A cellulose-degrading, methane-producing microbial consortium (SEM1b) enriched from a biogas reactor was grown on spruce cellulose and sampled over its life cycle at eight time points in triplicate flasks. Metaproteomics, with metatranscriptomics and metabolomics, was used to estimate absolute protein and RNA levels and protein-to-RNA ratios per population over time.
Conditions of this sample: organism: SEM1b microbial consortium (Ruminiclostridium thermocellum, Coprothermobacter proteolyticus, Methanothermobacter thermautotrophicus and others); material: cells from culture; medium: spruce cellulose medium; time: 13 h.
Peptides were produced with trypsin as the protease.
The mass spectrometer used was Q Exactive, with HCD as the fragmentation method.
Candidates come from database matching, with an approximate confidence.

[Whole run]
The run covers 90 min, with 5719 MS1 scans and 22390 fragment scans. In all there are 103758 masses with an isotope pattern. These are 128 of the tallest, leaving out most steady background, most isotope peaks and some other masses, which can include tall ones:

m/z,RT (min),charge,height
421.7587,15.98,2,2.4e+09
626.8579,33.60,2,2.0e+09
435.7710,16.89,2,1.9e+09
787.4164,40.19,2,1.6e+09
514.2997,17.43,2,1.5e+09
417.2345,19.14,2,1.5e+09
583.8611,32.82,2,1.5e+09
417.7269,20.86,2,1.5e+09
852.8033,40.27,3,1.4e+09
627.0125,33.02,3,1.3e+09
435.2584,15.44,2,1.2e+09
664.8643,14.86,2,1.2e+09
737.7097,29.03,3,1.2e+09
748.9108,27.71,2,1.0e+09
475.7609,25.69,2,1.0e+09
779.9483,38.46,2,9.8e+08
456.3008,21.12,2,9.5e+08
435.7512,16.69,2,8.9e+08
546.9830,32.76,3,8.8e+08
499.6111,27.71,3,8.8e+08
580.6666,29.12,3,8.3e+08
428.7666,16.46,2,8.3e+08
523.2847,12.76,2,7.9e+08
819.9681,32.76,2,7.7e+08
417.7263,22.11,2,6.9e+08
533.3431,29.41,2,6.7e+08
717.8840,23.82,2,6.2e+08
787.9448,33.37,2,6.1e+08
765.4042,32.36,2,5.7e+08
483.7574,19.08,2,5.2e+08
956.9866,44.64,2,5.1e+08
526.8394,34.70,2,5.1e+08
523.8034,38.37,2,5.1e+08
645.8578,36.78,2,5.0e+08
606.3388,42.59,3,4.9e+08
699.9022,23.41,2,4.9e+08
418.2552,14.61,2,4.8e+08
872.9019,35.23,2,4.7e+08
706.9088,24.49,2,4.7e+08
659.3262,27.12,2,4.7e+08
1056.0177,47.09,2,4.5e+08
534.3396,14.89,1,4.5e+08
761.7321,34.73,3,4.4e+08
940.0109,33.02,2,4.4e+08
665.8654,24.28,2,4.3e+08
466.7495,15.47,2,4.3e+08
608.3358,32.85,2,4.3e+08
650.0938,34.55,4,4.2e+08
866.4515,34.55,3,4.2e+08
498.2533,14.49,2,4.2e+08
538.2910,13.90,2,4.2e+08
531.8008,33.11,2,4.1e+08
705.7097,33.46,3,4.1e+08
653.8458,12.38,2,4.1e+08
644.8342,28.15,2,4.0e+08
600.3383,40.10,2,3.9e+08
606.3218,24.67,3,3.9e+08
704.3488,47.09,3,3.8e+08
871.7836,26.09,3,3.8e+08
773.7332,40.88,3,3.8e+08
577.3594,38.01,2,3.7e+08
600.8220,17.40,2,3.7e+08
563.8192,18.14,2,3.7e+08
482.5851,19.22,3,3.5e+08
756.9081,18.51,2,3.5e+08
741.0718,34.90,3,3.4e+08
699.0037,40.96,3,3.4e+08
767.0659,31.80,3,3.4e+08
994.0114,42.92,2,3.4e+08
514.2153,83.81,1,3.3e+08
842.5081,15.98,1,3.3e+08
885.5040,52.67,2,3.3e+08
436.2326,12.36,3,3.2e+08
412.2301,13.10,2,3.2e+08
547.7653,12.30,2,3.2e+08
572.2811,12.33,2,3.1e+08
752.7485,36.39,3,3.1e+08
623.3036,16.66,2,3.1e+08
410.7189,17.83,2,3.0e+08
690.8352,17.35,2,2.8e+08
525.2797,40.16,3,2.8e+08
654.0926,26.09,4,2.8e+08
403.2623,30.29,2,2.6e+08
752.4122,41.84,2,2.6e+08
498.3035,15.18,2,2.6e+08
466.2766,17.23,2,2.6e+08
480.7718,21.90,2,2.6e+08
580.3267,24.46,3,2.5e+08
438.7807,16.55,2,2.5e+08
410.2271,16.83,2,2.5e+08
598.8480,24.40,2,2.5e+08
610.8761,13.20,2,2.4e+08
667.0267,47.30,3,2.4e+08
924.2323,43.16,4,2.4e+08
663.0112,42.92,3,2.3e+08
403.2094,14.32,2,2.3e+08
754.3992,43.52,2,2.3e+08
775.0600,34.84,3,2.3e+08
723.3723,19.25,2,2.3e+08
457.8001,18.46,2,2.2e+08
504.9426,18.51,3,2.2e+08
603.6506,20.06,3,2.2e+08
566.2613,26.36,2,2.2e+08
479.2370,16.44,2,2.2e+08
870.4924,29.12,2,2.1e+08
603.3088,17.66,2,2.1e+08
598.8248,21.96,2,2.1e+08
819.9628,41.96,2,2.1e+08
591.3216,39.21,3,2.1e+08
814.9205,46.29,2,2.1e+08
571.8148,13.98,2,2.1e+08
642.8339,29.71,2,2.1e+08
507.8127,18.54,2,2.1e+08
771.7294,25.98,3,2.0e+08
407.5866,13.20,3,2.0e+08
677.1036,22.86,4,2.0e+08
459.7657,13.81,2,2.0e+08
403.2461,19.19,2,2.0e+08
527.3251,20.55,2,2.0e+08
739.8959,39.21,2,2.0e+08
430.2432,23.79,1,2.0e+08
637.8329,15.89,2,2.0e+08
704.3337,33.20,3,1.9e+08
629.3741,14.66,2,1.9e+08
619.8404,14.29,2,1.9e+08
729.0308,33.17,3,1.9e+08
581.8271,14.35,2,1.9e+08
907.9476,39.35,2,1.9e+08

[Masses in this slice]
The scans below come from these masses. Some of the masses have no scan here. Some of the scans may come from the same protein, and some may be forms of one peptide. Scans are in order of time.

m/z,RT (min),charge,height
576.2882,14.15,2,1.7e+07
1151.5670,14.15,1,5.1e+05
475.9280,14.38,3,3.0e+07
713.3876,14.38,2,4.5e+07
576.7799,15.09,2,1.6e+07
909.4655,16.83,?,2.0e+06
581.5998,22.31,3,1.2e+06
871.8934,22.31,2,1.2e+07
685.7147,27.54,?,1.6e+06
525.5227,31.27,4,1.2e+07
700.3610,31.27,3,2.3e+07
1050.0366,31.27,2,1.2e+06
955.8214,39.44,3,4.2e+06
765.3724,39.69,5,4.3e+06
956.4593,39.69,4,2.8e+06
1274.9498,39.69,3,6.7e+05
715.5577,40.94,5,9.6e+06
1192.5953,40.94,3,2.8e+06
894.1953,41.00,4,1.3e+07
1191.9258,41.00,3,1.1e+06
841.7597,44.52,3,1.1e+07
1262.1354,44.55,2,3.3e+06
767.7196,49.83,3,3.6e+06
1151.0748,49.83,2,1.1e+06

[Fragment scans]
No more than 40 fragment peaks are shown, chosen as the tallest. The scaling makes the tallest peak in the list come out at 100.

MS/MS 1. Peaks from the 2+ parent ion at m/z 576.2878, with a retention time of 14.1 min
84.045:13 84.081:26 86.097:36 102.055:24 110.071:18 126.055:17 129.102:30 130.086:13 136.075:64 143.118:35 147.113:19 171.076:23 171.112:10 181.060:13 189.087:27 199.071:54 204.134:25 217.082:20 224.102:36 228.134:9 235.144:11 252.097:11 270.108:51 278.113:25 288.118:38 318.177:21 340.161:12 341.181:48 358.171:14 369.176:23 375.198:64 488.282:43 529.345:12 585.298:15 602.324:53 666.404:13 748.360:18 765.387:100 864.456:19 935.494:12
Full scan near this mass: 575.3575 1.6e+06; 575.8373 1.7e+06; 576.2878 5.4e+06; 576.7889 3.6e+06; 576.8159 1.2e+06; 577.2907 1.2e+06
What each peak is:
mz,ion
84.045,imm. E-H2O
84.081,imm. K-NH3
86.097,imm. L/I
102.055,a1
129.102,y1-H2O
130.086,y1-NH3
136.075,imm. Y
143.118,internal AV-CO
147.113,y1
171.112,internal AV
189.087,a2
199.071,b2-H2O
204.134,y2
217.082,b2
228.134,internal NL
270.108,b3-H2O
278.113,internal YN
288.118,b3
318.177,y3
358.171,y4-NH3
369.176,b4-H2O
375.198,y4
488.282,y5
585.298,y6-NH3
602.324,y6
748.360,y7-NH3
765.387,y7
864.456,y8
935.494,y9
Match: ESAVYNLGNGK
Certainty: near certain

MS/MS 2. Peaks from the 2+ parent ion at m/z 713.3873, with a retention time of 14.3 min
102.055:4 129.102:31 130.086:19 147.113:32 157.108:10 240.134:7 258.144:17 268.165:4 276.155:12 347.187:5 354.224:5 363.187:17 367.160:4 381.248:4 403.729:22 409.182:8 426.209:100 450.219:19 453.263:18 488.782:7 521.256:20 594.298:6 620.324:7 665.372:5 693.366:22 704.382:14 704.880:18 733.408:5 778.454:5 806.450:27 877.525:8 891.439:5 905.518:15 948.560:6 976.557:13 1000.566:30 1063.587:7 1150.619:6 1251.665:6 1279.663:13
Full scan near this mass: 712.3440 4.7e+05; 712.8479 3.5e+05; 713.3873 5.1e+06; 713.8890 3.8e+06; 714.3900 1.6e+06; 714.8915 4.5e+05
What each peak is:
mz,ion
102.055,imm. E
129.102,y1-H2O
130.086,y1-NH3
147.113,y1
258.144,y2-H2O
268.165,internal PAV
276.155,y2
347.187,b7^2
363.187,y3
367.160,internal PGDP
381.248,internal PAVL
403.729,b8^2
409.182,b4-NH3
426.209,b4
450.219,y4
453.263,b9^2
488.782,b10^2
521.256,y5
594.298,b6
620.324,y6
665.372,a7
693.366,b7
704.382,precursor-H2O^2
704.880,precursor-NH3^2
733.408,y7
778.454,a8
806.450,b8
877.525,a9
905.518,b9
948.560,a10
976.557,b10
1000.566,y10
1063.587,b11
1150.619,b12
1251.665,y13-H2O
1279.663,b13
Match: RPGDPAVLVASSEK
Certainty: near certain

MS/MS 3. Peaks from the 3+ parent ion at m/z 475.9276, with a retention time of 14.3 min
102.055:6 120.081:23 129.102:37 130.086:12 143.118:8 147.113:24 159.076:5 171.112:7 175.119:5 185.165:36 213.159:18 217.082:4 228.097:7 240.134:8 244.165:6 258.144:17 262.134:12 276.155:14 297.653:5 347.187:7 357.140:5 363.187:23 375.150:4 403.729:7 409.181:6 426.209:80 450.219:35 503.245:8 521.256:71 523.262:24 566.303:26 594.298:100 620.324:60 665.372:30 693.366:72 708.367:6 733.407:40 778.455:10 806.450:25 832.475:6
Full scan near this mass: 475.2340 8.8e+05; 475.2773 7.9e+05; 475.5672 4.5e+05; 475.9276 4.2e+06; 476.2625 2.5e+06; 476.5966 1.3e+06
The same neutral mass as scan 2, in a different charge state and at about the same time. Recurring here: scan 2's b8^2, y1, y2, y3, y4, y5, y6 and y7.
What each peak is:
mz,ion
102.055,imm. E
129.102,y1-H2O
130.086,y1-NH3
143.118,internal AV-CO
147.113,y1
159.076,internal AS
171.112,internal AV
185.165,internal VL-CO
213.159,internal VL
217.082,internal SE
258.144,y2-H2O
262.134,b5^2
276.155,y2
297.653,b6^2
347.187,b7^2
363.187,y3
375.150,internal ASSE
403.729,b8^2
409.181,b4-NH3
426.209,b4
450.219,y4
503.245,y5-H2O
521.256,y5
523.262,b5
566.303,a6
594.298,b6
620.324,y6
665.372,a7
693.366,b7
733.407,y7
778.455,a8
806.450,b8
832.475,y8
Match: RPGDPAVLVASSEK
Certainty: near certain

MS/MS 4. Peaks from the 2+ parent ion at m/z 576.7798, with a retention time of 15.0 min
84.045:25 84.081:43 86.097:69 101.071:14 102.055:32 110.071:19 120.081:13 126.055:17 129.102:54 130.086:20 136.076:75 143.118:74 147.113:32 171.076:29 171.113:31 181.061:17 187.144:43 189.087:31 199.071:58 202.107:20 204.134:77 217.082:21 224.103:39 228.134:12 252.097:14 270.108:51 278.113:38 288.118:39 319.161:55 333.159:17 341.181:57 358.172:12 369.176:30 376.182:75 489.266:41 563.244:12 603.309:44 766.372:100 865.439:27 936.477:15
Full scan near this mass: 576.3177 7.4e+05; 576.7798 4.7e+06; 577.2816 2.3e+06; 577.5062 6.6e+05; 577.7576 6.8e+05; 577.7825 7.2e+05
Against scan 1, this peptide measures about 0.98 Da heavier. Shared peaks include scan 1's b2, b3, y1 and y2. Shifted by that mass: scan 1's y3 to 319.161, y4 to 376.182, y5 to 489.266, y6 to 603.309, y7 to 766.372.
What each peak is:
mz,ion
84.045,imm. E-H2O
84.081,imm. K-NH3
86.097,imm. L/I
102.055,a1
129.102,y1-H2O
130.086,y1-NH3
136.076,imm. Y
143.118,internal AV-CO
147.113,y1
171.113,internal AV
189.087,a2
199.071,b2-H2O
204.134,y2
217.082,b2
228.134,internal NL
270.108,b3-H2O
278.113,internal YN
288.118,b3
319.161,y3
358.172,y4-H2O
369.176,b4-H2O
376.182,y4
489.266,y5
603.309,y6
766.372,y7
865.439,y8
936.477,y9
Match: ESAVYNLGN[+0.9840]GK
Certainty: near certain

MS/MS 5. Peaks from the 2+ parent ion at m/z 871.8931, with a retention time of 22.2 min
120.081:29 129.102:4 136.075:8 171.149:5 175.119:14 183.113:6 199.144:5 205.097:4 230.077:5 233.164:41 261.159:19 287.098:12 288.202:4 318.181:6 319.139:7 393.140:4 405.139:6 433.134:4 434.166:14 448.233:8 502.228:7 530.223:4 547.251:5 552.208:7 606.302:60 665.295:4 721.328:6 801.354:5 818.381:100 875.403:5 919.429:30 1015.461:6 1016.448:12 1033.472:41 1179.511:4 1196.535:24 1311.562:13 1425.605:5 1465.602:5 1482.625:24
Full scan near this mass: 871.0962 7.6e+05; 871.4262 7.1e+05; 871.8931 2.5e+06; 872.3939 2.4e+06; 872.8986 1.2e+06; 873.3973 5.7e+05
What each peak is:
mz,ion
120.081,imm. F
136.075,imm. Y
175.119,y1
205.097,internal FG
230.077,internal ND
233.164,a2
261.159,b2
287.098,internal GND
288.202,y2
318.181,b3
319.139,internal FGN
393.140,internal NDY
434.166,internal FGND
448.233,y3
530.223,b5-NH3
547.251,b5
606.302,y5
721.328,y6
801.354,y7-NH3
818.381,y7
919.429,y8
1015.461,y9-H2O
1016.448,y9-NH3
1033.472,y9
1179.511,y10-NH3
1196.535,y10
1311.562,y11
1425.605,y12
1465.602,y13-NH3
1482.625,y13
Match: IFGNDYNTPDGTC[+57.0215]IR
Certainty: near certain

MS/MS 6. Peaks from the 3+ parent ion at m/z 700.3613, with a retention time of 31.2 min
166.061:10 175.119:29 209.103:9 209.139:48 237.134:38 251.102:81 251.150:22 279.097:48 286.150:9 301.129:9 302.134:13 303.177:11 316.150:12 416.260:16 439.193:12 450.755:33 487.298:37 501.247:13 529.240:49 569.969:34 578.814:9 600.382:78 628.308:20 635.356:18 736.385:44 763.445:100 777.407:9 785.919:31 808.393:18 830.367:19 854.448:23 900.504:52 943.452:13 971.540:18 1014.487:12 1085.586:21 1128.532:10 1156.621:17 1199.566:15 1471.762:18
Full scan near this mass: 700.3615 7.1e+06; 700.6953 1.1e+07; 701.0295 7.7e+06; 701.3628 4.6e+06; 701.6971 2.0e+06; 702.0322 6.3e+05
What each peak is:
mz,ion
175.119,y1
209.103,internal AH
209.139,internal HV-CO
237.134,internal HV
251.102,a2
251.150,internal IH
279.097,b2
286.150,y2-NH3
301.129,internal HY
302.134,internal VSD
303.177,y2
316.150,internal SDL
416.260,y3
439.193,internal HVSD
450.755,y7^2
487.298,y4
501.247,a4
529.240,b4
569.969,y15^3
578.814,y10^2
600.382,y5
628.308,b5
635.356,y11^2
736.385,y13^2
763.445,y6
777.407,y14-NH3^2
785.919,y14^2
830.367,b7
854.448,y15^2
900.504,y7
943.452,b8
971.540,y8
1014.487,b9
1085.586,y9
1128.532,b10
1156.621,y10
1199.566,b11
1471.762,y13
Match: DYIHVSDLANAHYLALQR
Certainty: near certain

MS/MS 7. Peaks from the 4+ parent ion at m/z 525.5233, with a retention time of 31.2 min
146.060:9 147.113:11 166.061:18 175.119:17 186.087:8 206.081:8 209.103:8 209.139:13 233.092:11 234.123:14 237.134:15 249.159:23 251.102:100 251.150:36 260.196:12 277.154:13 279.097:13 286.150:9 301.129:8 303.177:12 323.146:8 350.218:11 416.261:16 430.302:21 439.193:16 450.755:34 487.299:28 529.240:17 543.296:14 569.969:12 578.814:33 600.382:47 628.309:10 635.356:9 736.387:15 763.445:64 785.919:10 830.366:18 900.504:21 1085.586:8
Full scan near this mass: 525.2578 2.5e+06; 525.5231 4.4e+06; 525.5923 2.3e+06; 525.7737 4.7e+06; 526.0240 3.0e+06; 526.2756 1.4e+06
Same neutral mass as scan 6, in a different charge state and at about the same time. Recurring here: that scan's y7, y7^2, y9, y10^2, y11^2, y13^2, y14^2 and y15^3.
What each peak is:
mz,ion
175.119,y1
186.087,internal AN
209.103,internal AH
209.139,internal HV-CO
237.134,internal HV
249.159,internal YI-CO
251.102,a2
251.150,internal IH
277.154,internal YI
279.097,b2
286.150,y2-NH3
301.129,internal HY
303.177,y2
323.146,internal NAH
350.218,internal IHV
416.261,y3
439.193,internal HVSD
450.755,y7^2
487.299,y4
529.240,b4
543.296,y9^2
569.969,y15^3
578.814,y10^2
600.382,y5
628.309,b5
635.356,y11^2
736.387,y13^2
763.445,y6
785.919,y14^2
830.366,b7
900.504,y7
1085.586,y9
Match: DYIHVSDLANAHYLALQR
Certainty: near certain

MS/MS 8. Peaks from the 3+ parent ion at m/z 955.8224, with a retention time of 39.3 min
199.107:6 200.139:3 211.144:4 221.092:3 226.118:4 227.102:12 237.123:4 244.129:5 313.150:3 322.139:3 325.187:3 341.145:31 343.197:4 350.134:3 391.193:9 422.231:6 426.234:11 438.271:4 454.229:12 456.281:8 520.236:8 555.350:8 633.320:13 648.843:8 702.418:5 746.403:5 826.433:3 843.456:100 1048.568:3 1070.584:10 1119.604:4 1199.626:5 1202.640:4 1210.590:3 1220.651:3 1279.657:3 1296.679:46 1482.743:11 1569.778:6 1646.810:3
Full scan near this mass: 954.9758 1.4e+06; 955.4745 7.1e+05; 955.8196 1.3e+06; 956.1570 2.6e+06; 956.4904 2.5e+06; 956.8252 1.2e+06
What each peak is:
mz,ion
199.107,internal EP-CO
211.144,internal IP
221.092,internal YG
227.102,internal EP
244.129,internal DK
322.139,internal FSS
325.187,b3-H2O
341.145,internal PEN
343.197,b3
350.134,internal YGE
391.193,y3
422.231,y7^2
438.271,b4-H2O
454.229,internal PENI
456.281,b4
520.236,y4
555.350,b5
633.320,y5
648.843,y11^2
702.418,b6
746.403,y6
826.433,y7-NH3
843.456,y7
1048.568,b10
1070.584,y9
1119.604,b11
1199.626,y10
1202.640,b12-H2O
1220.651,b12
1279.657,y11-NH3
1296.679,y11
1482.743,y13
1569.778,b15
Match: VDKIVFSSTAATYGEPENIPILETDR
Certainty: near certain

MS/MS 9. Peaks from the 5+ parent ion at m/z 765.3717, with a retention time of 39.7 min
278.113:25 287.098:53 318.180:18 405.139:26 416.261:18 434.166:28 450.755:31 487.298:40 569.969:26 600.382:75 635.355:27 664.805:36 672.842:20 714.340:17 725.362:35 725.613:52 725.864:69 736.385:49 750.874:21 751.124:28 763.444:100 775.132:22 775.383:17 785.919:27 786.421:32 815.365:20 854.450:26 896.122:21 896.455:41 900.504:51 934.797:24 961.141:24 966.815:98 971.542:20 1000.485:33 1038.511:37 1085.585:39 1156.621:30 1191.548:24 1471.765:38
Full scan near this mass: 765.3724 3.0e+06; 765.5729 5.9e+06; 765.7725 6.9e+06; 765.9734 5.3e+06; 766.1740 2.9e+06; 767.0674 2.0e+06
Compared with scan 7, this peptide measures about 1723.76 Da heavier. The peaks in common include scan 7's y6, y7, y7^2, y9, y11^2, y13^2, y14^2 and y15^3.
What each peak is:
mz,ion
278.113,internal YN
287.098,internal GND
318.180,b3
416.261,y3
434.166,internal FGND
450.755,y7^2
487.298,y4
569.969,y15^3
600.382,y5
635.355,y11^2
736.385,y13^2
763.444,y6
785.919,y14^2
786.421,y14^2+i
854.450,y15^2
896.122,y23^3
896.455,y23^3+i
900.504,y7
966.815,y25^3
971.542,y8
1038.511,y27^3
1085.585,y9
1156.621,y10
1471.765,y13
Match: IFGNDYNTPDGTC[+57.0215]IRDYIHVSDLANAHYLALQR
Certainty: near certain

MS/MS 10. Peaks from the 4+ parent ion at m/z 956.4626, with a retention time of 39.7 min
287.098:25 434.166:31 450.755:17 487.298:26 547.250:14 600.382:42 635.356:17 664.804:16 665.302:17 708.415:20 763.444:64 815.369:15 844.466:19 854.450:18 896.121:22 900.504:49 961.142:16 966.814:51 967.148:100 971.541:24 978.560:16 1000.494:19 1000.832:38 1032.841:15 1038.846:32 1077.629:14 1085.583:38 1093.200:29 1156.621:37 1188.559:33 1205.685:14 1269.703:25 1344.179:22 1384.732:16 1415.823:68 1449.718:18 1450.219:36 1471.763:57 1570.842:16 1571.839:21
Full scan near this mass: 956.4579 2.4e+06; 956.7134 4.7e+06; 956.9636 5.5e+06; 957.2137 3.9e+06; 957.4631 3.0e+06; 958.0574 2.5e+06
Same neutral mass as scan 9, in a different charge state and at about the same time. Shared peaks include scan 9's y8, y9, y10, y11^2, y13, y15^2, y23^3 and y25^3.
What each peak is:
mz,ion
287.098,internal GND
434.166,internal FGND
450.755,y7^2
487.298,y4
547.250,b5
600.382,y5
635.356,y11^2
763.444,y6
854.450,y15^2
896.121,y23^3
900.504,y7
966.814,y25^3
967.148,y25^3+i
971.541,y8
1000.494,y26^3
1000.832,y26^3+i
1085.583,y9
1156.621,y10
1269.703,y11
1384.732,y12
1449.718,y25^2
1450.219,y25^2+i
1471.763,y13
1570.842,y14
1571.839,y14+i
Match: IFGNDYNTPDGTC[+57.0215]IRDYIHVSDLANAHYLALQR
Certainty: near certain

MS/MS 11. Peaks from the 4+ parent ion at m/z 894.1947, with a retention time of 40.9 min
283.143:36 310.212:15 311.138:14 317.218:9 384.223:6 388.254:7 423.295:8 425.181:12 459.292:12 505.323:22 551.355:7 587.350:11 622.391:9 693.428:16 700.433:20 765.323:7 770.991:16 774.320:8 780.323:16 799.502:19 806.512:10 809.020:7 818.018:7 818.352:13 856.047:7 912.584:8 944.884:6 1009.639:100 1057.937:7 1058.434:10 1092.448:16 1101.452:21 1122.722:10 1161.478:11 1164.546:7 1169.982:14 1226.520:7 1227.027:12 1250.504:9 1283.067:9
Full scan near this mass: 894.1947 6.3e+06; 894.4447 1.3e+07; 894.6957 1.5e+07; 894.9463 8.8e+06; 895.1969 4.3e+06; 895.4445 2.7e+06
What each peak is:
mz,ion
283.143,a2
310.212,internal PLV
311.138,b2
317.218,y3
384.223,internal IQAA
388.254,y4
423.295,internal IPLV
425.181,b3
459.292,y5
505.323,y10^2
551.355,internal PLVIQ
587.350,y6
622.391,internal PLVIQA
700.433,y7
780.323,b22^3
799.502,y8
818.018,b23^3
818.352,b23^3+i
912.584,y9
944.884,b18^2
1009.639,y10
1057.937,b20^2
1058.434,b20^2+i
1092.448,b21-H2O^2
1101.452,b21^2
1122.722,y11
1161.478,b22-NH3^2
1169.982,b22^2
1226.520,b23^2
1227.027,b23^2+i
1250.504,b12
1283.067,b24^2
Match: YFNASGAHESGEIGEDHSPESHLIPLVIQAALGK
Certainty: very likely

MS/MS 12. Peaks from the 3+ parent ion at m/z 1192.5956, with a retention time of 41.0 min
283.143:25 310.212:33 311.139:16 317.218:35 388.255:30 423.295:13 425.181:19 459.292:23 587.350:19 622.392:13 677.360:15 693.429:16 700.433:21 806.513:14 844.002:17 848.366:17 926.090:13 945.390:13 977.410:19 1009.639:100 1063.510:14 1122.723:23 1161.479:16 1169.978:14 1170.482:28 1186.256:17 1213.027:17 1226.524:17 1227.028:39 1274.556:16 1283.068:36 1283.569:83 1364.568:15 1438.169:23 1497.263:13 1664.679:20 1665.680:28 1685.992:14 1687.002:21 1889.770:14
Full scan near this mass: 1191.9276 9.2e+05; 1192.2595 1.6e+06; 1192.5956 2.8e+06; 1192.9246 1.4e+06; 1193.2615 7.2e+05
What each peak is:
mz,ion
283.143,a2
310.212,internal PLV
311.139,b2
317.218,y3
388.255,y4
423.295,internal IPLV
425.181,b3
459.292,y5
587.350,y6
622.392,internal PLVIQA
677.360,internal PESHLI
700.433,y7
848.366,b8
977.410,b9
1009.639,y10
1122.723,y11
1169.978,b22^2
1170.482,b22^2+i
1186.256,precursor-NH3^3
1226.524,b23^2
1227.028,b23^2+i
1274.556,b24-NH3^2
1283.068,b24^2
1283.569,b24^2+i
1664.679,b16
1665.680,b16+i
1685.992,y16
1687.002,y16+i
Match: YFNASGAHESGEIGEDHSPESHLIPLVIQAALGK with an M+2 precursor
Certainty: very likely

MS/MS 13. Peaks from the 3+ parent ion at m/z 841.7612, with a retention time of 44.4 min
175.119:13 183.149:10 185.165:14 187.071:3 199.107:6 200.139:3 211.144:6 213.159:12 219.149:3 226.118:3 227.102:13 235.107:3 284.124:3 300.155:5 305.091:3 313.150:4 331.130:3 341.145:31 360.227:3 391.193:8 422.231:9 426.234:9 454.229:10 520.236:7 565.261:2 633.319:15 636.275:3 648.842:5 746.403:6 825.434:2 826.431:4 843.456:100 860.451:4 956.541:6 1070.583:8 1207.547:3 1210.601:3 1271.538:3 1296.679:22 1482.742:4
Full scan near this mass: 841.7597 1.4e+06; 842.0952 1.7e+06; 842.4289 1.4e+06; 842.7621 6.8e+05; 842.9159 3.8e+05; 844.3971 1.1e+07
Compared with scan 8, the neutral mass is about 342.18 Da lighter. Shared peaks include that scan's y5, y6, y7, y7^2, y9, y11, y11^2 and y13. Shifted by that mass: that scan's b5 to 213.159 (b2 here), b6 to 360.227 (b3 here).
What each peak is:
mz,ion
175.119,y1
183.149,internal IP-CO
185.165,a2
187.071,internal GE
199.107,internal EP-CO
211.144,internal IP
213.159,b2
227.102,internal EP
235.107,internal FS
284.124,internal GEP
341.145,internal PEN
360.227,b3
391.193,y3
422.231,y7^2
454.229,internal PENI
520.236,y4
633.319,y5
648.842,y11^2
746.403,y6
826.431,y7-NH3
843.456,y7
860.451,b9-H2O
956.541,y8
1070.583,y9
1296.679,y11
1482.742,y13
Match: IVFSSTAATYGEPENIPILETDR
Certainty: near certain

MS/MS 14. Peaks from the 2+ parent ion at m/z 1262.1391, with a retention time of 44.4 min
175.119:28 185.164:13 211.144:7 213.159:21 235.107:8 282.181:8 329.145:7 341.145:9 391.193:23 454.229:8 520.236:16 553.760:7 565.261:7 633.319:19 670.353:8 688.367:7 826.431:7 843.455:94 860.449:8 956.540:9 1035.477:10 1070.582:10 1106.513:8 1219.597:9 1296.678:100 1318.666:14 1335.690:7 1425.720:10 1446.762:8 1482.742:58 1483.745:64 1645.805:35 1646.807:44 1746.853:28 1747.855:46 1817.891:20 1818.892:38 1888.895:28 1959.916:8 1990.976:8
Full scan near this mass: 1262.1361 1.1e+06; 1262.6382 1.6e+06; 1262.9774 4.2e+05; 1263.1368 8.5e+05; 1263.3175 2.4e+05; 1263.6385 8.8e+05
The same neutral mass as scan 13, in a different charge state and at about the same time. Shared peaks include scan 13's y3, y4, y5, y7, y8, y9, y11 and y13.
What each peak is:
mz,ion
175.119,y1
185.164,a2
211.144,internal IP
213.159,b2
235.107,internal FS
341.145,internal PEN
391.193,y3
454.229,internal PENI
520.236,y4
633.319,y5
688.367,b7-H2O
826.431,y7-NH3
843.455,y7
860.449,b9-H2O
956.540,y8
1070.582,y9
1296.678,y11
1425.720,y12
1482.742,y13
1483.745,y13+i
1645.805,y14
1646.807,y14+i
1746.853,y15
1747.855,y15+i
1817.891,y16
1818.892,y16+i
Match: IVFSSTAATYGEPENIPILETDR
Certainty: near certain

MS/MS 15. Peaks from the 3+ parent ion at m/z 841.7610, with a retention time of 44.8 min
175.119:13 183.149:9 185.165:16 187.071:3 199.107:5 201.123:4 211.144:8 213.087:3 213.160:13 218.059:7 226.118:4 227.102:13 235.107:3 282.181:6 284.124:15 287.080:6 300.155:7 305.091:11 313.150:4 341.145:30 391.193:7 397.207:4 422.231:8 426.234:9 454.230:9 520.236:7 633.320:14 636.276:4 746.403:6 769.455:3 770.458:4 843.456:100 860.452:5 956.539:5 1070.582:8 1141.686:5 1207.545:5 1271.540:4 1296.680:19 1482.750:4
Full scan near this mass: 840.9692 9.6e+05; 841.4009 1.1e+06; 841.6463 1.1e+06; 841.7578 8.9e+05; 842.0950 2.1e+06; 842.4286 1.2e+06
The same precursor as scan 13 and at about the same time. Shared peaks include that scan's y5, y6, y7, y7^2, y8, y9, y11 and y13.
What each peak is:
mz,ion
175.119,y1
183.149,internal IP-CO
185.165,a2
187.071,internal GE
199.107,internal EP-CO
211.144,internal IP
213.160,b2
227.102,internal EP
235.107,internal FS
284.124,internal GEP
341.145,internal PEN
391.193,y3
422.231,y7^2
454.230,internal PENI
520.236,y4
633.320,y5
746.403,y6
843.456,y7
860.452,b9-H2O
956.539,y8
1070.582,y9
1296.680,y11
1482.750,y13
Match: IVFSSTAATYGEPENIPILETDR
Certainty: near certain

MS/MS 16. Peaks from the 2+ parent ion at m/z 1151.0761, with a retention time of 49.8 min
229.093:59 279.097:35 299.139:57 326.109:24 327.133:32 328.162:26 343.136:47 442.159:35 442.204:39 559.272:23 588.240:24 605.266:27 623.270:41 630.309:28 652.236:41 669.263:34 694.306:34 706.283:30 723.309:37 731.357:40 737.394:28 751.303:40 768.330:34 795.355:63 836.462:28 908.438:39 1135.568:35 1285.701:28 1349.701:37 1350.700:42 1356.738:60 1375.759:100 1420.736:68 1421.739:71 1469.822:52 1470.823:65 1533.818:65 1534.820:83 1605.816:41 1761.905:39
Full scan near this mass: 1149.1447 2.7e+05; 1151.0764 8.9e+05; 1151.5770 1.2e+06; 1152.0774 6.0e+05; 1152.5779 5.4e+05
What each peak is:
mz,ion
299.139,a2
327.133,b2
328.162,internal NNV
343.136,internal NNN
442.204,internal NNNV
559.272,y5-CH4SO
623.270,y5
630.309,y6-CH4SO
652.236,b5-NH3
669.263,b5
694.306,y6
731.357,y7-CH4SO
751.303,b6-NH3
768.330,b6
795.355,y7
908.438,y8
1135.568,y10
1285.701,y12-CH4SO
1349.701,y12
1350.700,y12+i
1356.738,y13-CH4SO
1420.736,y13
1421.739,y13+i
1469.822,y14-CH4SO
1470.823,y14-CH4SO+i
1533.818,y14
1534.820,y14+i
1761.905,b16-CH4SO
Match: YYNNNVIATLNLLTAM[+15.9949]EEAK
Certainty: near certain

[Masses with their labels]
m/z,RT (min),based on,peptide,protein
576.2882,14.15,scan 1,ESAVYNLGNGK,UDP-glucose 4-epimerase (A3DBU8)
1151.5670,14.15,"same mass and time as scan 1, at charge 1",ESAVYNLGNGK,UDP-glucose 4-epimerase (A3DBU8)
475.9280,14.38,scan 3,RPGDPAVLVASSEK,UDP-glucose 4-epimerase (A3DBU8)
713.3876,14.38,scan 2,RPGDPAVLVASSEK,UDP-glucose 4-epimerase (A3DBU8)
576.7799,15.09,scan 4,ESAVYNLGN[+0.9840]GK,UDP-glucose 4-epimerase (A3DBU8)
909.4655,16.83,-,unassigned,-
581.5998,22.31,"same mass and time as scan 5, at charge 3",IFGNDYNTPDGTC[+57.0215]IR,UDP-glucose 4-epimerase (A3DBU8)
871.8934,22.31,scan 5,IFGNDYNTPDGTC[+57.0215]IR,UDP-glucose 4-epimerase (A3DBU8)
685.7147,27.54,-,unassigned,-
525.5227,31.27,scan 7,DYIHVSDLANAHYLALQR,UDP-glucose 4-epimerase (A3DBU8)
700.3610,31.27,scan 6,DYIHVSDLANAHYLALQR,UDP-glucose 4-epimerase (A3DBU8)
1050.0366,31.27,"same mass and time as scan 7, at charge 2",DYIHVSDLANAHYLALQR,UDP-glucose 4-epimerase (A3DBU8)
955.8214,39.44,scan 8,VDKIVFSSTAATYGEPENIPILETDR,UDP-glucose 4-epimerase (A3DBU8)
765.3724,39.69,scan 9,IFGNDYNTPDGTC[+57.0215]IRDYIHVSDLANAHYLALQR,UDP-glucose 4-epimerase (A3DBU8)
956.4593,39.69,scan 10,IFGNDYNTPDGTC[+57.0215]IRDYIHVSDLANAHYLALQR,UDP-glucose 4-epimerase (A3DBU8)
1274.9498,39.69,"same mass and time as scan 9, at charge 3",IFGNDYNTPDGTC[+57.0215]IRDYIHVSDLANAHYLALQR,UDP-glucose 4-epimerase (A3DBU8)
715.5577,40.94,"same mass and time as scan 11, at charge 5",YFNASGAHESGEIGEDHSPESHLIPLVIQAALGK,UDP-glucose 4-epimerase (A3DBU8)
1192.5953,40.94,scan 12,YFNASGAHESGEIGEDHSPESHLIPLVIQAALGK with an M+2 precursor,UDP-glucose 4-epimerase (A3DBU8)
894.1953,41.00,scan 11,YFNASGAHESGEIGEDHSPESHLIPLVIQAALGK,UDP-glucose 4-epimerase (A3DBU8)
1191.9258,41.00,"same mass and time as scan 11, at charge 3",YFNASGAHESGEIGEDHSPESHLIPLVIQAALGK,UDP-glucose 4-epimerase (A3DBU8)
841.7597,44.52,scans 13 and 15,IVFSSTAATYGEPENIPILETDR,UDP-glucose 4-epimerase (A3DBU8)
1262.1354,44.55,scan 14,IVFSSTAATYGEPENIPILETDR,UDP-glucose 4-epimerase (A3DBU8)
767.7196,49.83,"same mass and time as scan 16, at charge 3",YYNNNVIATLNLLTAM[+15.9949]EEAK,UDP-glucose 4-epimerase (A3DBU8)
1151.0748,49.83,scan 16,YYNNNVIATLNLLTAM[+15.9949]EEAK,UDP-glucose 4-epimerase (A3DBU8)

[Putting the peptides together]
- Scans 1, 2, 3, 4, 5, 6, 7, 8, 9, 10, 11, 12, 13, 14, 15 and 16: 9 peptides of UDP-glucose 4-epimerase (Cthe_0186, A3DBU8, Acetivibrio thermocellus). These scans cover residues 113-158, 192-225, 231-263, 269-279 and 306-319 of its 354 residues.